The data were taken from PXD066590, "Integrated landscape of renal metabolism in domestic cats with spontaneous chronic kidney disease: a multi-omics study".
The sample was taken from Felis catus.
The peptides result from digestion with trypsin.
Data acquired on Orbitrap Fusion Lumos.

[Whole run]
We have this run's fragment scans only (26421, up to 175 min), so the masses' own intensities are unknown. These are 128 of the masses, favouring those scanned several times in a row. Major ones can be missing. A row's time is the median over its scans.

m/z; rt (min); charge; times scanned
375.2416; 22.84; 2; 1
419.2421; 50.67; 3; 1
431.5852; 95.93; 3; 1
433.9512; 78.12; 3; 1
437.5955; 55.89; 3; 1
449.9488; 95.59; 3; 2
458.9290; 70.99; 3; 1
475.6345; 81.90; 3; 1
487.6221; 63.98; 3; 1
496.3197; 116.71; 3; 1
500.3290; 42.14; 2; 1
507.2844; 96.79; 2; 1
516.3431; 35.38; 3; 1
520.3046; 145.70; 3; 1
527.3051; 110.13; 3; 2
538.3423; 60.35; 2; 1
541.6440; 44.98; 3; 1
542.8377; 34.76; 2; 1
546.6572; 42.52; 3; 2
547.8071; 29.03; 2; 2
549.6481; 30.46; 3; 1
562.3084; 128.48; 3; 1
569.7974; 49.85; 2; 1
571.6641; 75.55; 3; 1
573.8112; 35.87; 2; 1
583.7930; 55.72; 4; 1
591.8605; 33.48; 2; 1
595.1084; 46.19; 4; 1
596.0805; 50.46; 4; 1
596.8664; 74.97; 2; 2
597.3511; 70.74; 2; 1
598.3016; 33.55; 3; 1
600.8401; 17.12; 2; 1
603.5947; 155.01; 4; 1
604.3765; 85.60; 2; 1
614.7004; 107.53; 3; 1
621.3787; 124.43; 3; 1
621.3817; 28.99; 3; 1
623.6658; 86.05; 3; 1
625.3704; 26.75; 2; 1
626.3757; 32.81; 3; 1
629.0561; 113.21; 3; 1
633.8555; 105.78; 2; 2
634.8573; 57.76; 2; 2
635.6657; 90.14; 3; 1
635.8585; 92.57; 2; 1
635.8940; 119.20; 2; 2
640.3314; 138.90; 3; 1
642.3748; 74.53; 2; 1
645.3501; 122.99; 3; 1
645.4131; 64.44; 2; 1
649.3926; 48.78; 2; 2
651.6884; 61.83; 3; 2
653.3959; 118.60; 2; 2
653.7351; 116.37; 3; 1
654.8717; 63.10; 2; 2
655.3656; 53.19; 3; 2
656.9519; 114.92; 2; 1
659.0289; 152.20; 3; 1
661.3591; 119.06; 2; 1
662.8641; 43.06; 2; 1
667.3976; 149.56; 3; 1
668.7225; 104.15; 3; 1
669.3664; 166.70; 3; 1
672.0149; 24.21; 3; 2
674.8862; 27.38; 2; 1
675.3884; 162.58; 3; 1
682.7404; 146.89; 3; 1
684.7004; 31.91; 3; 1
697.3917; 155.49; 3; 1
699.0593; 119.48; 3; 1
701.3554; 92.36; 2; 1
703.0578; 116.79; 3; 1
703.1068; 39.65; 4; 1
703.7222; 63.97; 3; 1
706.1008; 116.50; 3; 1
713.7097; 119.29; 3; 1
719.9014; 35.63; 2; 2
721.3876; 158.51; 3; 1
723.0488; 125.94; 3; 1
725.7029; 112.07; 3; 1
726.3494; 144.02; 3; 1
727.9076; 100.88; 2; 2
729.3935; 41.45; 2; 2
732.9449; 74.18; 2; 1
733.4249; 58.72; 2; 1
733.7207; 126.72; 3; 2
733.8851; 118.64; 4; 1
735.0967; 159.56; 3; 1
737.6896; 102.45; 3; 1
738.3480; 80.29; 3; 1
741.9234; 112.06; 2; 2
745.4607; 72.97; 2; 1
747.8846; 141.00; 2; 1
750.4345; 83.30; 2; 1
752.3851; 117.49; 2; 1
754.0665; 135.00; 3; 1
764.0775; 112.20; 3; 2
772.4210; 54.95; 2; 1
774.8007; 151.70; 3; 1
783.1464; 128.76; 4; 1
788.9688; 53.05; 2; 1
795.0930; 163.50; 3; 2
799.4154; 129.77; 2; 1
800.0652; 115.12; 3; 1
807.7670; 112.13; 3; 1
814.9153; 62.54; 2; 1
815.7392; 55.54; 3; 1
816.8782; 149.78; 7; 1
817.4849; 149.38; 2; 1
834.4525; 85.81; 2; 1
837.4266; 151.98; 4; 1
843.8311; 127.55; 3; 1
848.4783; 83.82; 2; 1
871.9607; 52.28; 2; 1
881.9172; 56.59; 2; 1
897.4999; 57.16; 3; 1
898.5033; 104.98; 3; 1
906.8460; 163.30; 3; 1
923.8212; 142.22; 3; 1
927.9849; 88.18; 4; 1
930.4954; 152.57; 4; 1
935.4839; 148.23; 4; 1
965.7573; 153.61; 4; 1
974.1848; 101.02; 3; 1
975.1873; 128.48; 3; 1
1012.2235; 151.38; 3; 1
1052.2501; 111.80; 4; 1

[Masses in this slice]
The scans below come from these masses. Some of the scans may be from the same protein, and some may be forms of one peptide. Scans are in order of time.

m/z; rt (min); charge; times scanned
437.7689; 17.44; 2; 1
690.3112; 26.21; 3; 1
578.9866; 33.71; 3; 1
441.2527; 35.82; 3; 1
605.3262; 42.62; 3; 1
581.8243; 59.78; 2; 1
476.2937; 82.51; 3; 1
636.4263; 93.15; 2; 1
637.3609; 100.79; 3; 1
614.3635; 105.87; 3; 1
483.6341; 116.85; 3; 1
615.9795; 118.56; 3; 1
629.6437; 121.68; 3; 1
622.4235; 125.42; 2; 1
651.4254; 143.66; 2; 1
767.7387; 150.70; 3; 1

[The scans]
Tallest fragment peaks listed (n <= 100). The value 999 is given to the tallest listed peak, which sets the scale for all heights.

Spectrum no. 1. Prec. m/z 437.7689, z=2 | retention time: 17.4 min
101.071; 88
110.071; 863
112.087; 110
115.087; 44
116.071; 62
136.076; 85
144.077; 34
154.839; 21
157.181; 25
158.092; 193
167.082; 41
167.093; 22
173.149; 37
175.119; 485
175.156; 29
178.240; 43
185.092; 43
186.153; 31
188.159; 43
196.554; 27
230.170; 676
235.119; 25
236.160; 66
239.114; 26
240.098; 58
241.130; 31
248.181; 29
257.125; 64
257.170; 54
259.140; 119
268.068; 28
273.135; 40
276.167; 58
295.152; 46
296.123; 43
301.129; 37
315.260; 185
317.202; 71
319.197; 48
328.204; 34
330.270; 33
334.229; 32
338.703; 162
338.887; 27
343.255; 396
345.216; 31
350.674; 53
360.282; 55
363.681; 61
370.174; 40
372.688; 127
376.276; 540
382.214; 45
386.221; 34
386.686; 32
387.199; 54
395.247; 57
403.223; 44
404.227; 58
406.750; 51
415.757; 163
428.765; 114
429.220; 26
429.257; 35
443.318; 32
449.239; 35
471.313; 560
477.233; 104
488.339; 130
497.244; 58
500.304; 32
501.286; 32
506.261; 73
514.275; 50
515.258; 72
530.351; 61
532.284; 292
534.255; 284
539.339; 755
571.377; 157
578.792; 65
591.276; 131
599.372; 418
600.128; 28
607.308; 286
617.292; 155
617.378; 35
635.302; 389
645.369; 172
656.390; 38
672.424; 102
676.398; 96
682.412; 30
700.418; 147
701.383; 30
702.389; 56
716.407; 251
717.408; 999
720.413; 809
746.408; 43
Ranking: no peptide assigned

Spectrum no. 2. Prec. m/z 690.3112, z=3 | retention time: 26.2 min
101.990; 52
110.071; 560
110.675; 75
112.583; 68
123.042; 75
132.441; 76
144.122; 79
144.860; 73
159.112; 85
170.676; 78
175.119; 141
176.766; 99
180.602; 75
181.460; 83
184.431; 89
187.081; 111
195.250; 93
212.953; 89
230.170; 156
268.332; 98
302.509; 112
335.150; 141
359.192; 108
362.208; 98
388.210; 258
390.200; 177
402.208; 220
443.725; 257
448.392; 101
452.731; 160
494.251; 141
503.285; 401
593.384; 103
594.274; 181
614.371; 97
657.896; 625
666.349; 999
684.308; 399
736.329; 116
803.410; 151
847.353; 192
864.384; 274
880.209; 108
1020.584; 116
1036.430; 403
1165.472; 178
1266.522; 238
Ranking:
  [TMT6plex]-C[Carbamidomethyl]LYHTEGDQC[Carbamidomethyl]QLC[Carbamidomethyl]R: 0.99
Annotated peaks: H immonium 110.071, y1 175.119, whole tag 230.170, y2 335.150, a1 362.208, b1 390.200, b4(2+) 402.208, b5-H2O(2+) 443.725, b5(2+) 452.731, b2 503.285, b8-H2O(2+) 594.274, b3 666.349, precursor-H2O(3+) 684.308, y5 736.329, b4 803.410, y6-NH3 847.353, y6 864.384, y8 1036.430, y9 1165.472, y10 1266.522

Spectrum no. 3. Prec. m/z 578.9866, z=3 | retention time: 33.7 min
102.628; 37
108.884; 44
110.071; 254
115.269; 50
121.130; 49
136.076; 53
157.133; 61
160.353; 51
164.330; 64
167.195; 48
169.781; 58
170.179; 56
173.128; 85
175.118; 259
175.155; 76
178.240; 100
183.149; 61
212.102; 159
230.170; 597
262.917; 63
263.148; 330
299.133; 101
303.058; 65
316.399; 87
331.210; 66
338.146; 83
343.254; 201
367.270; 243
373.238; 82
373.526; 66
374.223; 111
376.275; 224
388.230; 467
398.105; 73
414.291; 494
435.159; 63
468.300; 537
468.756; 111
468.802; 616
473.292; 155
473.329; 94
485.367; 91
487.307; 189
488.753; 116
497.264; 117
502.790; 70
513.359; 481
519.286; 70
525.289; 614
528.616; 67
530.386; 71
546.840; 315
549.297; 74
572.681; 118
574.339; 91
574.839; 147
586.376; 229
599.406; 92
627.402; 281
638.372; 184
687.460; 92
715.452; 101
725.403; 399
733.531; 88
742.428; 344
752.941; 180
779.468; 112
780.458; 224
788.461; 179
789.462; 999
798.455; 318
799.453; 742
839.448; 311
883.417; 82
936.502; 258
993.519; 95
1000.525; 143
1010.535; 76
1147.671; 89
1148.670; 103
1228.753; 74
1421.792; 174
Ranking:
  [TMT6plex]-LAVNN[Deamidated]GPNSLHGGVR: 0.99
Annotated peaks: H immonium 110.071, y1 175.118, int PN 212.102, whole tag 230.170, y5(2+) 263.148, int PNS 299.133, y3 331.210, b1 343.254, y4 388.230, b2 414.291, y9(2+) 468.756, a3 485.367, y10-NH3(2+) 488.753, y10(2+) 497.264, b3 513.359, y5 525.289, a4 599.406, b4 627.402, y6 638.372, y7 725.403, b5 742.428, b6 799.453, y8 839.448, y9 936.502, y10 993.519

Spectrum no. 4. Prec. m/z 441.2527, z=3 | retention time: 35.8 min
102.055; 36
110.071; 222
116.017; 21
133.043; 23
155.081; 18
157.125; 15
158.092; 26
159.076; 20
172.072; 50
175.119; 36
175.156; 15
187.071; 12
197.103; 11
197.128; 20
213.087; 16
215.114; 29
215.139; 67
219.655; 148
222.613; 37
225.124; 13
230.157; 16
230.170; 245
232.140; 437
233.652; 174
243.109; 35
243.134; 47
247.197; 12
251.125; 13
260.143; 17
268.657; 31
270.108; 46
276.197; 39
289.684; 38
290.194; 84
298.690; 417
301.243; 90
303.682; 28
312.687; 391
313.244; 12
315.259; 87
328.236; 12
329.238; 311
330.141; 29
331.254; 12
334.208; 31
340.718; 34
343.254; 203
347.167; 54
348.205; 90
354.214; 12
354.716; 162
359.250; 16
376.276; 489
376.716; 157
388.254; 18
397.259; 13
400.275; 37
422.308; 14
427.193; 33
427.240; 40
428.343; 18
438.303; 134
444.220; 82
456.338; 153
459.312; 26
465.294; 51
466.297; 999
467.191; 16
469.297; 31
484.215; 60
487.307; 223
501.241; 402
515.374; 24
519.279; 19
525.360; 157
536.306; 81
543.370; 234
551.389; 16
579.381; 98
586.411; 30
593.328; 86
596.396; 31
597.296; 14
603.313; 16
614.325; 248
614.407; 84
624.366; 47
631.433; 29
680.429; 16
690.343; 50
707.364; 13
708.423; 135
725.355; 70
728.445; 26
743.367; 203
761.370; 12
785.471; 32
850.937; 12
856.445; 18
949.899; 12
Ranking:
  [TMT6plex]-VHIEIGPDGR: 0.99
Annotated peaks: E immonium 102.055, H immonium 110.071, int GP 155.081, y1-NH3 158.092, y1 175.119, int PD 213.087, y2-NH3 215.114, int IE-CO 215.139, y4(2+) 222.613, int IE-H2O 225.124, whole tag 230.170, y2 232.140, b2(2+) 233.652, int IE 243.134, y5(2+) 251.125, int GPD 270.108, b3(2+) 290.194, a1 301.243, b1 329.238, y3-NH3 330.141, y3 347.167, b4(2+) 354.716, y4-NH3 427.193, a2 438.303, y4 444.220, b2 466.297, y5-NH3 484.215, y5 501.241, a3 551.389, b3 579.381, y6-NH3 597.296, y6 614.325, a4 680.429, b4 708.423, y7-H2O 725.355, y7 743.367, y8 856.445

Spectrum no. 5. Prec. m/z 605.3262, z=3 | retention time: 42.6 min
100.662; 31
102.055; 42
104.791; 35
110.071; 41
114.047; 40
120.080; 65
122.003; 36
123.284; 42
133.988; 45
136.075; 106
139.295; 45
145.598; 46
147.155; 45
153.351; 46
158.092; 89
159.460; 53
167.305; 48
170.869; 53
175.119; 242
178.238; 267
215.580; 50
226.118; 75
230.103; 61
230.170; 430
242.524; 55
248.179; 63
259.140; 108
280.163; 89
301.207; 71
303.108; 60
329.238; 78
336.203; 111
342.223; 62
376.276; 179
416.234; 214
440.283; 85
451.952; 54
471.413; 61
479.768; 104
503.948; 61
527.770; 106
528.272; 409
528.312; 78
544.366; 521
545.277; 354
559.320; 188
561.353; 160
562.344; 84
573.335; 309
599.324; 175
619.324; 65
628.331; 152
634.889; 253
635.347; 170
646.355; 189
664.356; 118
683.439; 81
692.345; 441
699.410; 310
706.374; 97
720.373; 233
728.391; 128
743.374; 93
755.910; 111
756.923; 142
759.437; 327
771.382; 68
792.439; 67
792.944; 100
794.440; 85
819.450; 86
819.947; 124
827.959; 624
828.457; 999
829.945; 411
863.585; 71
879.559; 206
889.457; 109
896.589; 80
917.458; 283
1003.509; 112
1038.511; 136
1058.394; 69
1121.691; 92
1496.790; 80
Ranking:
  [TMT6plex]-VYYREDLSPSVTR: 0.99
Annotated peaks: E immonium 102.055, Y immonium 136.075, y1-NH3 158.092, y1 175.119, whole tag 230.170, y2-NH3 259.140, y5(2+) 280.163, b1 329.238, b6(2+) 528.272, y5 559.320, precursor-H2O(3+) 599.324, b8-H2O(2+) 619.324, b8(2+) 628.331, y6 646.355, b10(2+) 720.373, y12(2+) 743.374, y7 759.437, b4-NH3 794.440, y9 1003.509, b6-NH3 1038.511

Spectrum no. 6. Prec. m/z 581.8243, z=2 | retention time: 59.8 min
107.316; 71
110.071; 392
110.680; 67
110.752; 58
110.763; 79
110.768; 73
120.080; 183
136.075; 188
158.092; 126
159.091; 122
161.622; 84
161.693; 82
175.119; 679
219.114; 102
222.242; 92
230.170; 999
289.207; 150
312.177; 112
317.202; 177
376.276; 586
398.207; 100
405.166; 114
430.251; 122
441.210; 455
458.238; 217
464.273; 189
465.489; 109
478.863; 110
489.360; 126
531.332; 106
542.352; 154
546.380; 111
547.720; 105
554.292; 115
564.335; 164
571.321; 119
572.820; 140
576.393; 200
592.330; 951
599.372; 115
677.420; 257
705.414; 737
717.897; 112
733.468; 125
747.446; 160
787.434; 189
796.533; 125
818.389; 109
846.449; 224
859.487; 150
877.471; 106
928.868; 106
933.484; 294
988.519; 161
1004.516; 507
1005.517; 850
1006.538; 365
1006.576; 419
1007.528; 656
Ranking:
  [TMT6plex]-SFQLPGER: 0.99
Annotated peaks: F immonium 120.080, y1-NH3 158.092, y1 175.119, whole tag 230.170, a1 289.207, b1 317.202, y4-NH3 441.210, y4 458.238, b2 464.273, y5-NH3 554.292, a3 564.335, y5 571.321, precursor-H2O(2+) 572.820, b3 592.330, a4 677.420, b4 705.414, y7 846.449, b6 859.487

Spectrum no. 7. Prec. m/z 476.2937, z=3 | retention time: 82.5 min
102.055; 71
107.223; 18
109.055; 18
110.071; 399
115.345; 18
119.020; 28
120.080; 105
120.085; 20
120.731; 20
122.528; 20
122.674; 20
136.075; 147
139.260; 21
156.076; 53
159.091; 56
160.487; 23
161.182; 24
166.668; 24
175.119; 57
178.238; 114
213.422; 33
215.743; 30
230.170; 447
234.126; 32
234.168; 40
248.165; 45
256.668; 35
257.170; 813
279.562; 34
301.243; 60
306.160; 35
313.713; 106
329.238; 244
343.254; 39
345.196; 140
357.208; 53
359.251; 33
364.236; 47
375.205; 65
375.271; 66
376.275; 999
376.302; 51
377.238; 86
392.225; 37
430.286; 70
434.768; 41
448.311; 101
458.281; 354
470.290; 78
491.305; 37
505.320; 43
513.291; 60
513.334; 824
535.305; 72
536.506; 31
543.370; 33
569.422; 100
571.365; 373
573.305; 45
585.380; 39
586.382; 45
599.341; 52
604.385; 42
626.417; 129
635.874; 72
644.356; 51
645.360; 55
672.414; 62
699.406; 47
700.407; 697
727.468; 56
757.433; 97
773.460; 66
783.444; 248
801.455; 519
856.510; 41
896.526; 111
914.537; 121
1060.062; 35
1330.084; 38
Ranking:
  [TMT6plex]-DILETLHK[TMT6plex]: 0.99
Annotated peaks: E immonium 102.055, H immonium 110.071, whole tag 230.170, y2(2+) 257.170, y3(2+) 313.713, b1 345.196, y1-NH3 359.251, y4(2+) 364.236, y1 376.275, a2 430.286, b2 458.281, precursor-H2O(3+) 470.290, y2 513.334, a3 543.370, b3 571.365, y3 626.417, a4 672.414, b4 700.407, y4 727.468, a5 773.460, b5-H2O 783.444, b5 801.455, y5 856.510, b6-H2O 896.526, b6 914.537

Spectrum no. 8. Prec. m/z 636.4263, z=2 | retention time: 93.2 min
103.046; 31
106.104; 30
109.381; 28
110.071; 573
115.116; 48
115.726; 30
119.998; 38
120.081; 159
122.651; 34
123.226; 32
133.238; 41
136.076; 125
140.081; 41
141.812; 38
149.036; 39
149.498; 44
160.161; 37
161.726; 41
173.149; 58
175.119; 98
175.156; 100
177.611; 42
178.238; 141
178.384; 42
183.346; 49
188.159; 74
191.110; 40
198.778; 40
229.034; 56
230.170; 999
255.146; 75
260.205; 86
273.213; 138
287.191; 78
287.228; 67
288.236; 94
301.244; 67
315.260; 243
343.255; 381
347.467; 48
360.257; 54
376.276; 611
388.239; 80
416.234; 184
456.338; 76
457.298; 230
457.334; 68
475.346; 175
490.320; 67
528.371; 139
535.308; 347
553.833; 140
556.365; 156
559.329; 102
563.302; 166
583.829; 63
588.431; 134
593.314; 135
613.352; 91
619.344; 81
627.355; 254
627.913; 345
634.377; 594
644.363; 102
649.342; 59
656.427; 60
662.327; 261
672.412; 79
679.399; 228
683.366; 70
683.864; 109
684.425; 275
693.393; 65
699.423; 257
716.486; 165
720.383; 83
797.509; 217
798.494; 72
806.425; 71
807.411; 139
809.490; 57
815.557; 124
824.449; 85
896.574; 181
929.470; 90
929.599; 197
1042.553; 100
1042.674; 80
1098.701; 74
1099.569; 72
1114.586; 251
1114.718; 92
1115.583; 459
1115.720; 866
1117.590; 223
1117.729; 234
Ranking:
  [TMT6plex]-LNVQLVK[TMT6plex]: 0.99
Annotated peaks: whole tag 230.170, a1 315.260, b1 343.255, y1 376.276, b2 457.298, y2-H2O 457.334, y2 475.346, a3 528.371, b3 556.365, y3 588.431, precursor-NH3(2+) 627.913, a4 656.427, b4 684.425, y4 716.486, b5 797.509, y5 815.557, b6 896.574, y6 929.599

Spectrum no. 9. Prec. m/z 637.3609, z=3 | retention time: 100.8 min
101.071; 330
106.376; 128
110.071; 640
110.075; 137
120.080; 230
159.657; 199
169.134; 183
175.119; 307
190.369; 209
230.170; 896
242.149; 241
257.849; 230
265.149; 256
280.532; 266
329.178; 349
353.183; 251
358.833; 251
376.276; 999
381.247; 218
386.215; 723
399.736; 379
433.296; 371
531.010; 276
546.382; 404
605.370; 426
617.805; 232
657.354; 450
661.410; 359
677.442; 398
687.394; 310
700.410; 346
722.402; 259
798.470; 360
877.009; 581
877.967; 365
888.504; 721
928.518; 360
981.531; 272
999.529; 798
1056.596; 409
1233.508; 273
Ranking:
  [TMT6plex]-ELLDNNAIHDLGK[TMT6plex]: 0.99
Annotated peaks: H immonium 110.071, whole tag 230.170, y1 376.276, y5(2+) 399.736, y2 433.296, y3 546.382, y4 661.410, b4 700.410, y5 798.470, b7-H2O 981.531, b7 999.529

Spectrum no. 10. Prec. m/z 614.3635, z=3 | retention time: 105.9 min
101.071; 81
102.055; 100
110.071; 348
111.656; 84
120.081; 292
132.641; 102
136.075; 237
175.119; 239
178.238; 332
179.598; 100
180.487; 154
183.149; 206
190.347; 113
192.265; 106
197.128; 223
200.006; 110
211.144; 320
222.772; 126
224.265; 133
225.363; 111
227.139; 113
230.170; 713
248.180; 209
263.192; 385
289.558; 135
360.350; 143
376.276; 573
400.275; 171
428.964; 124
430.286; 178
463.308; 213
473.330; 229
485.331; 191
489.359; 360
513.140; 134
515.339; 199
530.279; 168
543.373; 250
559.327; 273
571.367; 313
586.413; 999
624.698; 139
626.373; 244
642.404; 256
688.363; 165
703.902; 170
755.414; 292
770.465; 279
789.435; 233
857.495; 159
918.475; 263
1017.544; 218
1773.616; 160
Ranking:
  [TMT6plex]-DILAQSPATEPLK[TMT6plex]: 0.99
Annotated peaks: Q immonium 101.071, E immonium 102.055, whole tag 230.170, y1 376.276, a2 430.286, y2 489.359, a3 543.373, b3 571.367, y3 586.413, b4 642.404, b5 770.465, b6 857.495

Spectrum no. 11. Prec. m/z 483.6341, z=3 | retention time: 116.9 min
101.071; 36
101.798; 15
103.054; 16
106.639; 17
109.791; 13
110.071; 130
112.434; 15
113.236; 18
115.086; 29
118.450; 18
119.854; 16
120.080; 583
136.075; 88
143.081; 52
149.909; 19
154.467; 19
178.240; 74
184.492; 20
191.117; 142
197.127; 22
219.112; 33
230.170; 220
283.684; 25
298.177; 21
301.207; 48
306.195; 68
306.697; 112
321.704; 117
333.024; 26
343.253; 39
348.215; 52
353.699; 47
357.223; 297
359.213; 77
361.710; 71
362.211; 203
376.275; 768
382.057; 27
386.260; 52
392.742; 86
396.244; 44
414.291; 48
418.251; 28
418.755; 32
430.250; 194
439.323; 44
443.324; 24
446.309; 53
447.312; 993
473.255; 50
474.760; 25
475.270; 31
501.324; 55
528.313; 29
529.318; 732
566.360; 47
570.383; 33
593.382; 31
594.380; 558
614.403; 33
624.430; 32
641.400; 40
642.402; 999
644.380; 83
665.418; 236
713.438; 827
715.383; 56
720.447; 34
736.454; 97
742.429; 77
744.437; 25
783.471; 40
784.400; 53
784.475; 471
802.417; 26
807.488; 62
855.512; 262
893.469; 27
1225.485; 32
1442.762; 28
Ranking:
  [TMT6plex]-EAVIAAAFAK[TMT6plex]: 0.99
Annotated peaks: int AA-CO 115.086, F immonium 120.080, int AA 143.081, int AF-CO 191.117, int AF 219.112, whole tag 230.170, b1 359.213, y1 376.275, b2 430.250, y2 447.312, a3 501.324, b3 529.318, y3 594.380, a4 614.403, b4 642.402, y4 665.418, b5 713.438, y5 736.454, b6 784.475, y6 807.488, b7 855.512

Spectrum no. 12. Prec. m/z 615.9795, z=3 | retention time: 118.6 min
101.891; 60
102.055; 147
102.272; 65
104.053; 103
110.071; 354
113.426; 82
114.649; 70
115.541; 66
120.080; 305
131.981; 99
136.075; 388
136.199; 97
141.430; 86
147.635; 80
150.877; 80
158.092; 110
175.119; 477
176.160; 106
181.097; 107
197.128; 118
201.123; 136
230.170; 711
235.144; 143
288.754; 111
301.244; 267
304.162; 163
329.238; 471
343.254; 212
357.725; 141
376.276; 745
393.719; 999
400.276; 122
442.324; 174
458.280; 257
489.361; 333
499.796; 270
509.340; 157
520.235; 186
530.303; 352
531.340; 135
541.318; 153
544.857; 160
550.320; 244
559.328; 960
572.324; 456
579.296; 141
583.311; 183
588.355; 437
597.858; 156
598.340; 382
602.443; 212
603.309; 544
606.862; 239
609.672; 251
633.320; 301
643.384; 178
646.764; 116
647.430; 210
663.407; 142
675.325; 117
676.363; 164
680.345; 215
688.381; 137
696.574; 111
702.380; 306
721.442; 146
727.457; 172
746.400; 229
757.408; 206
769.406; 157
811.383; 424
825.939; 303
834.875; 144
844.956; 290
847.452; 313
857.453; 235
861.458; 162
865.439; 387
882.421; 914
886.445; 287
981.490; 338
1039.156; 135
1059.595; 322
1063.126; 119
Ranking:
  [TMT6plex]-YGETMAVYVAVEER: 0.99
Annotated peaks: E immonium 102.055, M immonium 104.053, Y immonium 136.075, y1-NH3 158.092, y1 175.119, whole tag 230.170, y2 304.162, b3 579.296, y5 603.309, b4 680.345, y6 702.380, b5 811.383, y7 865.439, b6 882.421, b7 981.490

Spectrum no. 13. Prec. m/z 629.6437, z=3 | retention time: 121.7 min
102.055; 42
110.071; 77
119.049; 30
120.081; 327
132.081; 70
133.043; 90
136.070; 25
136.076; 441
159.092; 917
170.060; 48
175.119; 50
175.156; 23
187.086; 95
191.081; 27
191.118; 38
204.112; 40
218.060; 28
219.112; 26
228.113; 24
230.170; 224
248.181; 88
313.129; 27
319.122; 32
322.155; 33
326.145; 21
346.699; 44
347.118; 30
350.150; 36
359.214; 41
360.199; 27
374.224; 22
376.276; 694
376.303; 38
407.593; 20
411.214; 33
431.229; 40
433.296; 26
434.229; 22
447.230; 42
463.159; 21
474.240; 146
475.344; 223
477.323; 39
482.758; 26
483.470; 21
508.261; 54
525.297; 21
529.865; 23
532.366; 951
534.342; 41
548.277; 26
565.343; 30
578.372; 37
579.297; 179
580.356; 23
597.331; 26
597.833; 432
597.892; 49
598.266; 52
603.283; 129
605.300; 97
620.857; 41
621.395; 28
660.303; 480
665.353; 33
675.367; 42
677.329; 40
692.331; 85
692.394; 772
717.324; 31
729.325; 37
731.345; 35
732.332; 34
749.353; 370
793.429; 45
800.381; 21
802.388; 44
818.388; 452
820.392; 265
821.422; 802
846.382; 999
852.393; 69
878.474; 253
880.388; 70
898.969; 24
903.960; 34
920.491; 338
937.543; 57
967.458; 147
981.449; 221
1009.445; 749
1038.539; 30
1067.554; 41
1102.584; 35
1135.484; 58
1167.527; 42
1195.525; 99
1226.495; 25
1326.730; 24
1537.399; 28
Ranking:
  [TMT6plex]-EDEGWYWC[Carbamidomethyl]GVK[TMT6plex]: 0.99
Annotated peaks: E immonium 102.055, C(cam) immonium 133.043, Y immonium 136.076, W immonium 159.092, int C[Carbamidomethyl]G 218.060, whole tag 230.170, int WC[Carbamidomethyl]-CO 319.122, int WY-CO 322.155, y4(2+) 346.699, int WC[Carbamidomethyl] 347.118, int WY 350.150, b1 359.214, y1 376.276, y5-NH3(2+) 431.229, b2 474.240, y2 475.344, y3 532.366, b3 603.283, b4 660.303, y4-NH3 675.367, y4 692.394, a5 818.388, b5 846.382, y5 878.474, a6 981.449, b6 1009.445, a7 1167.527, b7 1195.525

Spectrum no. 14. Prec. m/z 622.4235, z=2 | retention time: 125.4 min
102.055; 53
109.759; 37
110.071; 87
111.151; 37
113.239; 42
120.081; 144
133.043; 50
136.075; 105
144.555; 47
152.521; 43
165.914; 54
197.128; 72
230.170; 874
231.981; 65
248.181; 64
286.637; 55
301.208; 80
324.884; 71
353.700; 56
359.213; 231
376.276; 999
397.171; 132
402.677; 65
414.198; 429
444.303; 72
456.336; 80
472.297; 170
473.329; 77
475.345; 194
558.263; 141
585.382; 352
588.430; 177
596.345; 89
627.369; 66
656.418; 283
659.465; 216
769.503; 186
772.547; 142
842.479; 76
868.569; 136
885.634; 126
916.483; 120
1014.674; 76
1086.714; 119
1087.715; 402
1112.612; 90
Ranking:
  [TMT6plex]-ELLALVK[TMT6plex]: 0.85
  [TMT6plex]-ELLAIVK[TMT6plex]: 0.10
The I/L forms fit the peaks equally well.
Annotated peaks, assuming the first: E immonium 102.055, whole tag 230.170, b1 359.213, y1 376.276, a2 444.303, b2 472.297, y2 475.345, b3 585.382, y3 588.430, b4 656.418, y4 659.465, b5 769.503, y5 772.547, b6 868.569, y6 885.634

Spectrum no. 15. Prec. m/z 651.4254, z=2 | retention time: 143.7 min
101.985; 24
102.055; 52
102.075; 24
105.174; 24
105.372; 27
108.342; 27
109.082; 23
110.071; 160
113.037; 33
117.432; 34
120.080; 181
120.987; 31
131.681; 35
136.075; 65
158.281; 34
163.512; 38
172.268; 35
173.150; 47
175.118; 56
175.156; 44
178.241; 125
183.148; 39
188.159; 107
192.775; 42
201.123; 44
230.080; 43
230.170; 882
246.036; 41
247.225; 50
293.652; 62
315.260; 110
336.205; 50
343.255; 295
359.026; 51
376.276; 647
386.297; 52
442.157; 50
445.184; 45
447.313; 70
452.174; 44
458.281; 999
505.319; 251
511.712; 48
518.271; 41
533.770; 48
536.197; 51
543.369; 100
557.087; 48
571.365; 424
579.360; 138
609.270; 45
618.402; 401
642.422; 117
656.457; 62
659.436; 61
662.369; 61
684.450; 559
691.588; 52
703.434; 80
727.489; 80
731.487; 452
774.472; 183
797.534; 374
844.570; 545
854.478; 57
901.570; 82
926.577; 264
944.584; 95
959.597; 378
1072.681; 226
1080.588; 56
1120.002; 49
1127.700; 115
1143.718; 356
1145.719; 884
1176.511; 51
Ranking:
  [TMT6plex]-LDLLLEK[TMT6plex]: 0.50
  [TMT6plex]-IDILIEK[TMT6plex]: 0.50
The I/L forms fit the peaks equally well.
Annotated peaks, assuming the first: E immonium 102.055, whole tag 230.170, a1 315.260, b1 343.255, y1 376.276, b2 458.281, y2 505.319, a3 543.369, b3 571.365, y3 618.402, precursor-H2O(2+) 642.422, a4 656.457, b4 684.450, y4 731.487, b5 797.534, y5 844.570, b6 926.577, y6 959.597

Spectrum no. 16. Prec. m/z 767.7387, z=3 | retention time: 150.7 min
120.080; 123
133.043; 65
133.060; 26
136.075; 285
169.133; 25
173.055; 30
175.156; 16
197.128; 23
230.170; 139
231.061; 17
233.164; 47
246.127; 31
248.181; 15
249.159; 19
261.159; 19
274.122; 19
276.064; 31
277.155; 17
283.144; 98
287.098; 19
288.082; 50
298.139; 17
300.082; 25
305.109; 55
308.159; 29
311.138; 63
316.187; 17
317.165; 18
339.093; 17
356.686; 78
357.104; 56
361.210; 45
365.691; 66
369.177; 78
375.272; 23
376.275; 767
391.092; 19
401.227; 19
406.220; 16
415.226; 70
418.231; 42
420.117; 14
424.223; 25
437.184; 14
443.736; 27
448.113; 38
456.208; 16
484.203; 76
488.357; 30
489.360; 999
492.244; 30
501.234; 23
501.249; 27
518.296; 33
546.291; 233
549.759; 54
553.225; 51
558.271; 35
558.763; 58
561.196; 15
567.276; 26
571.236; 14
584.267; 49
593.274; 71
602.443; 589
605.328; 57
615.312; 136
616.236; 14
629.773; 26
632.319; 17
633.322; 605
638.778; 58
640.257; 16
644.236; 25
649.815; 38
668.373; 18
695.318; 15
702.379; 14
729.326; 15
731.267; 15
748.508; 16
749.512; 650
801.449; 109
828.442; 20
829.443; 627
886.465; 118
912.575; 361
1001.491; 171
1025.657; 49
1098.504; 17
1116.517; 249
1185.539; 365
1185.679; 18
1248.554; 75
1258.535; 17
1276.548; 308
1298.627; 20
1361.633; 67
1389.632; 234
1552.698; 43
Ranking:
  [TMT6plex]-MGQSPVGDDC[Carbamidomethyl]LYFLLK[TMT6plex]: 0.99
Annotated peaks: F immonium 120.080, C(cam) immonium 133.043, Y immonium 136.075, int PV-CO 169.133, int GD 173.055, int PV 197.128, whole tag 230.170, int DD 231.061, int FL-CO 233.164, int C[Carbamidomethyl]L-CO 246.127, int LY-CO 249.159, int FL 261.159, int C[Carbamidomethyl]L 274.122, int DC[Carbamidomethyl] 276.064, int LY 277.155, int YF-CO 283.144, int GDD 288.082, int YF 311.138, b1 361.210, int PVGD 369.177, y1 376.275, int DDC[Carbamidomethyl] 391.092, b2 418.231, int LYF 424.223, int C[Carbamidomethyl]LY 437.184, int GDDC[Carbamidomethyl] 448.113, int PVGDD 484.203, y2 489.360, a3 518.296, b3 546.291, y3 602.443, a4 605.328, b4-H2O 615.312, b4 633.322, int PVGDDC[Carbamidomethyl] 644.236, y4 749.512, a6 801.449, b6 829.443, b7 886.465, y5 912.575, b8 1001.491, y6 1025.657, b9-H2O 1098.504, b9 1116.517, y7 1185.679, a10 1248.554, b10-H2O 1258.535, b10 1276.548, a11 1361.633, b11 1389.632, b12 1552.698

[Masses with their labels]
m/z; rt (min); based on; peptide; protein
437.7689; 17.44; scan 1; no label; -
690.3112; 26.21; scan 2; [TMT6plex]-C[Carbamidomethyl]LYHTEGDQC[Carbamidomethyl]QLC[Carbamidomethyl]R; LAMB1
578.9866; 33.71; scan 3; [TMT6plex]-LAVNN[Deamidated]GPNSLHGGVR; GALM
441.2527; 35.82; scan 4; [TMT6plex]-VHIEIGPDGR; HNRNPF
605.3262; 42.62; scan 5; [TMT6plex]-VYYREDLSPSVTR; NID1
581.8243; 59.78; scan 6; [TMT6plex]-SFQLPGER; NID1
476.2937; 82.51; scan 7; [TMT6plex]-DILETLHK[TMT6plex]; PHYH
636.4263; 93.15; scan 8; [TMT6plex]-LNVQLVK[TMT6plex]; PHYH
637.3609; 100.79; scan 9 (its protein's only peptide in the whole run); [TMT6plex]-ELLDNNAIHDLGK[TMT6plex]; HTATIP2 (rests on one peptide)
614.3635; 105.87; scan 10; [TMT6plex]-DILAQSPATEPLK[TMT6plex]; LAMB1
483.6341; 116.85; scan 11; [TMT6plex]-EAVIAAAFAK[TMT6plex]; CAPS
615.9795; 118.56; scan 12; [TMT6plex]-YGETMAVYVAVEER; PIGR
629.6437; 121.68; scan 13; [TMT6plex]-EDEGWYWC[Carbamidomethyl]GVK[TMT6plex]; PIGR
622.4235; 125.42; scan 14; [TMT6plex]-ELLALVK[TMT6plex]; CDK5RAP3
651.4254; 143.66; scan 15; [TMT6plex]-LDLLLEK[TMT6plex] (I or L uncertain); CDK5RAP3
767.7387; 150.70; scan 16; [TMT6plex]-MGQSPVGDDC[Carbamidomethyl]LYFLLK[TMT6plex]; NNMT

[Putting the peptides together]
- Scans 2 and 10: 2 peptides of Laminin subunit beta 1 (LAMB1, A0ABI7X5Y1). These scans cover residues 1000-1013 and 1232-1244 of its 1786 residues.
- Scans 5 and 6: 2 peptides of Nidogen 1 (NID1, A0ABI7YTU5). These scans cover residues 120-132 and 352-359 of its 1267 residues.
- Scans 7 and 8: 2 peptides of phytanoyl-CoA dioxygenase (PHYH, A0ABI7XLP3). These scans cover residues 275-282 and 298-304 of its 310 residues.
- Scans 12 and 13: 2 peptides of Polymeric immunoglobulin receptor (PIGR, A0ABI7W8F2). These scans cover residues 536-546 and 551-564 of its 760 residues.
- Scans 14 and 15: 2 peptides of CDK5 regulatory subunit associated protein 3 (CDK5RAP3, A0ABI8AJ81). These scans cover residues 178-184 and 470-476 of its 501 residues.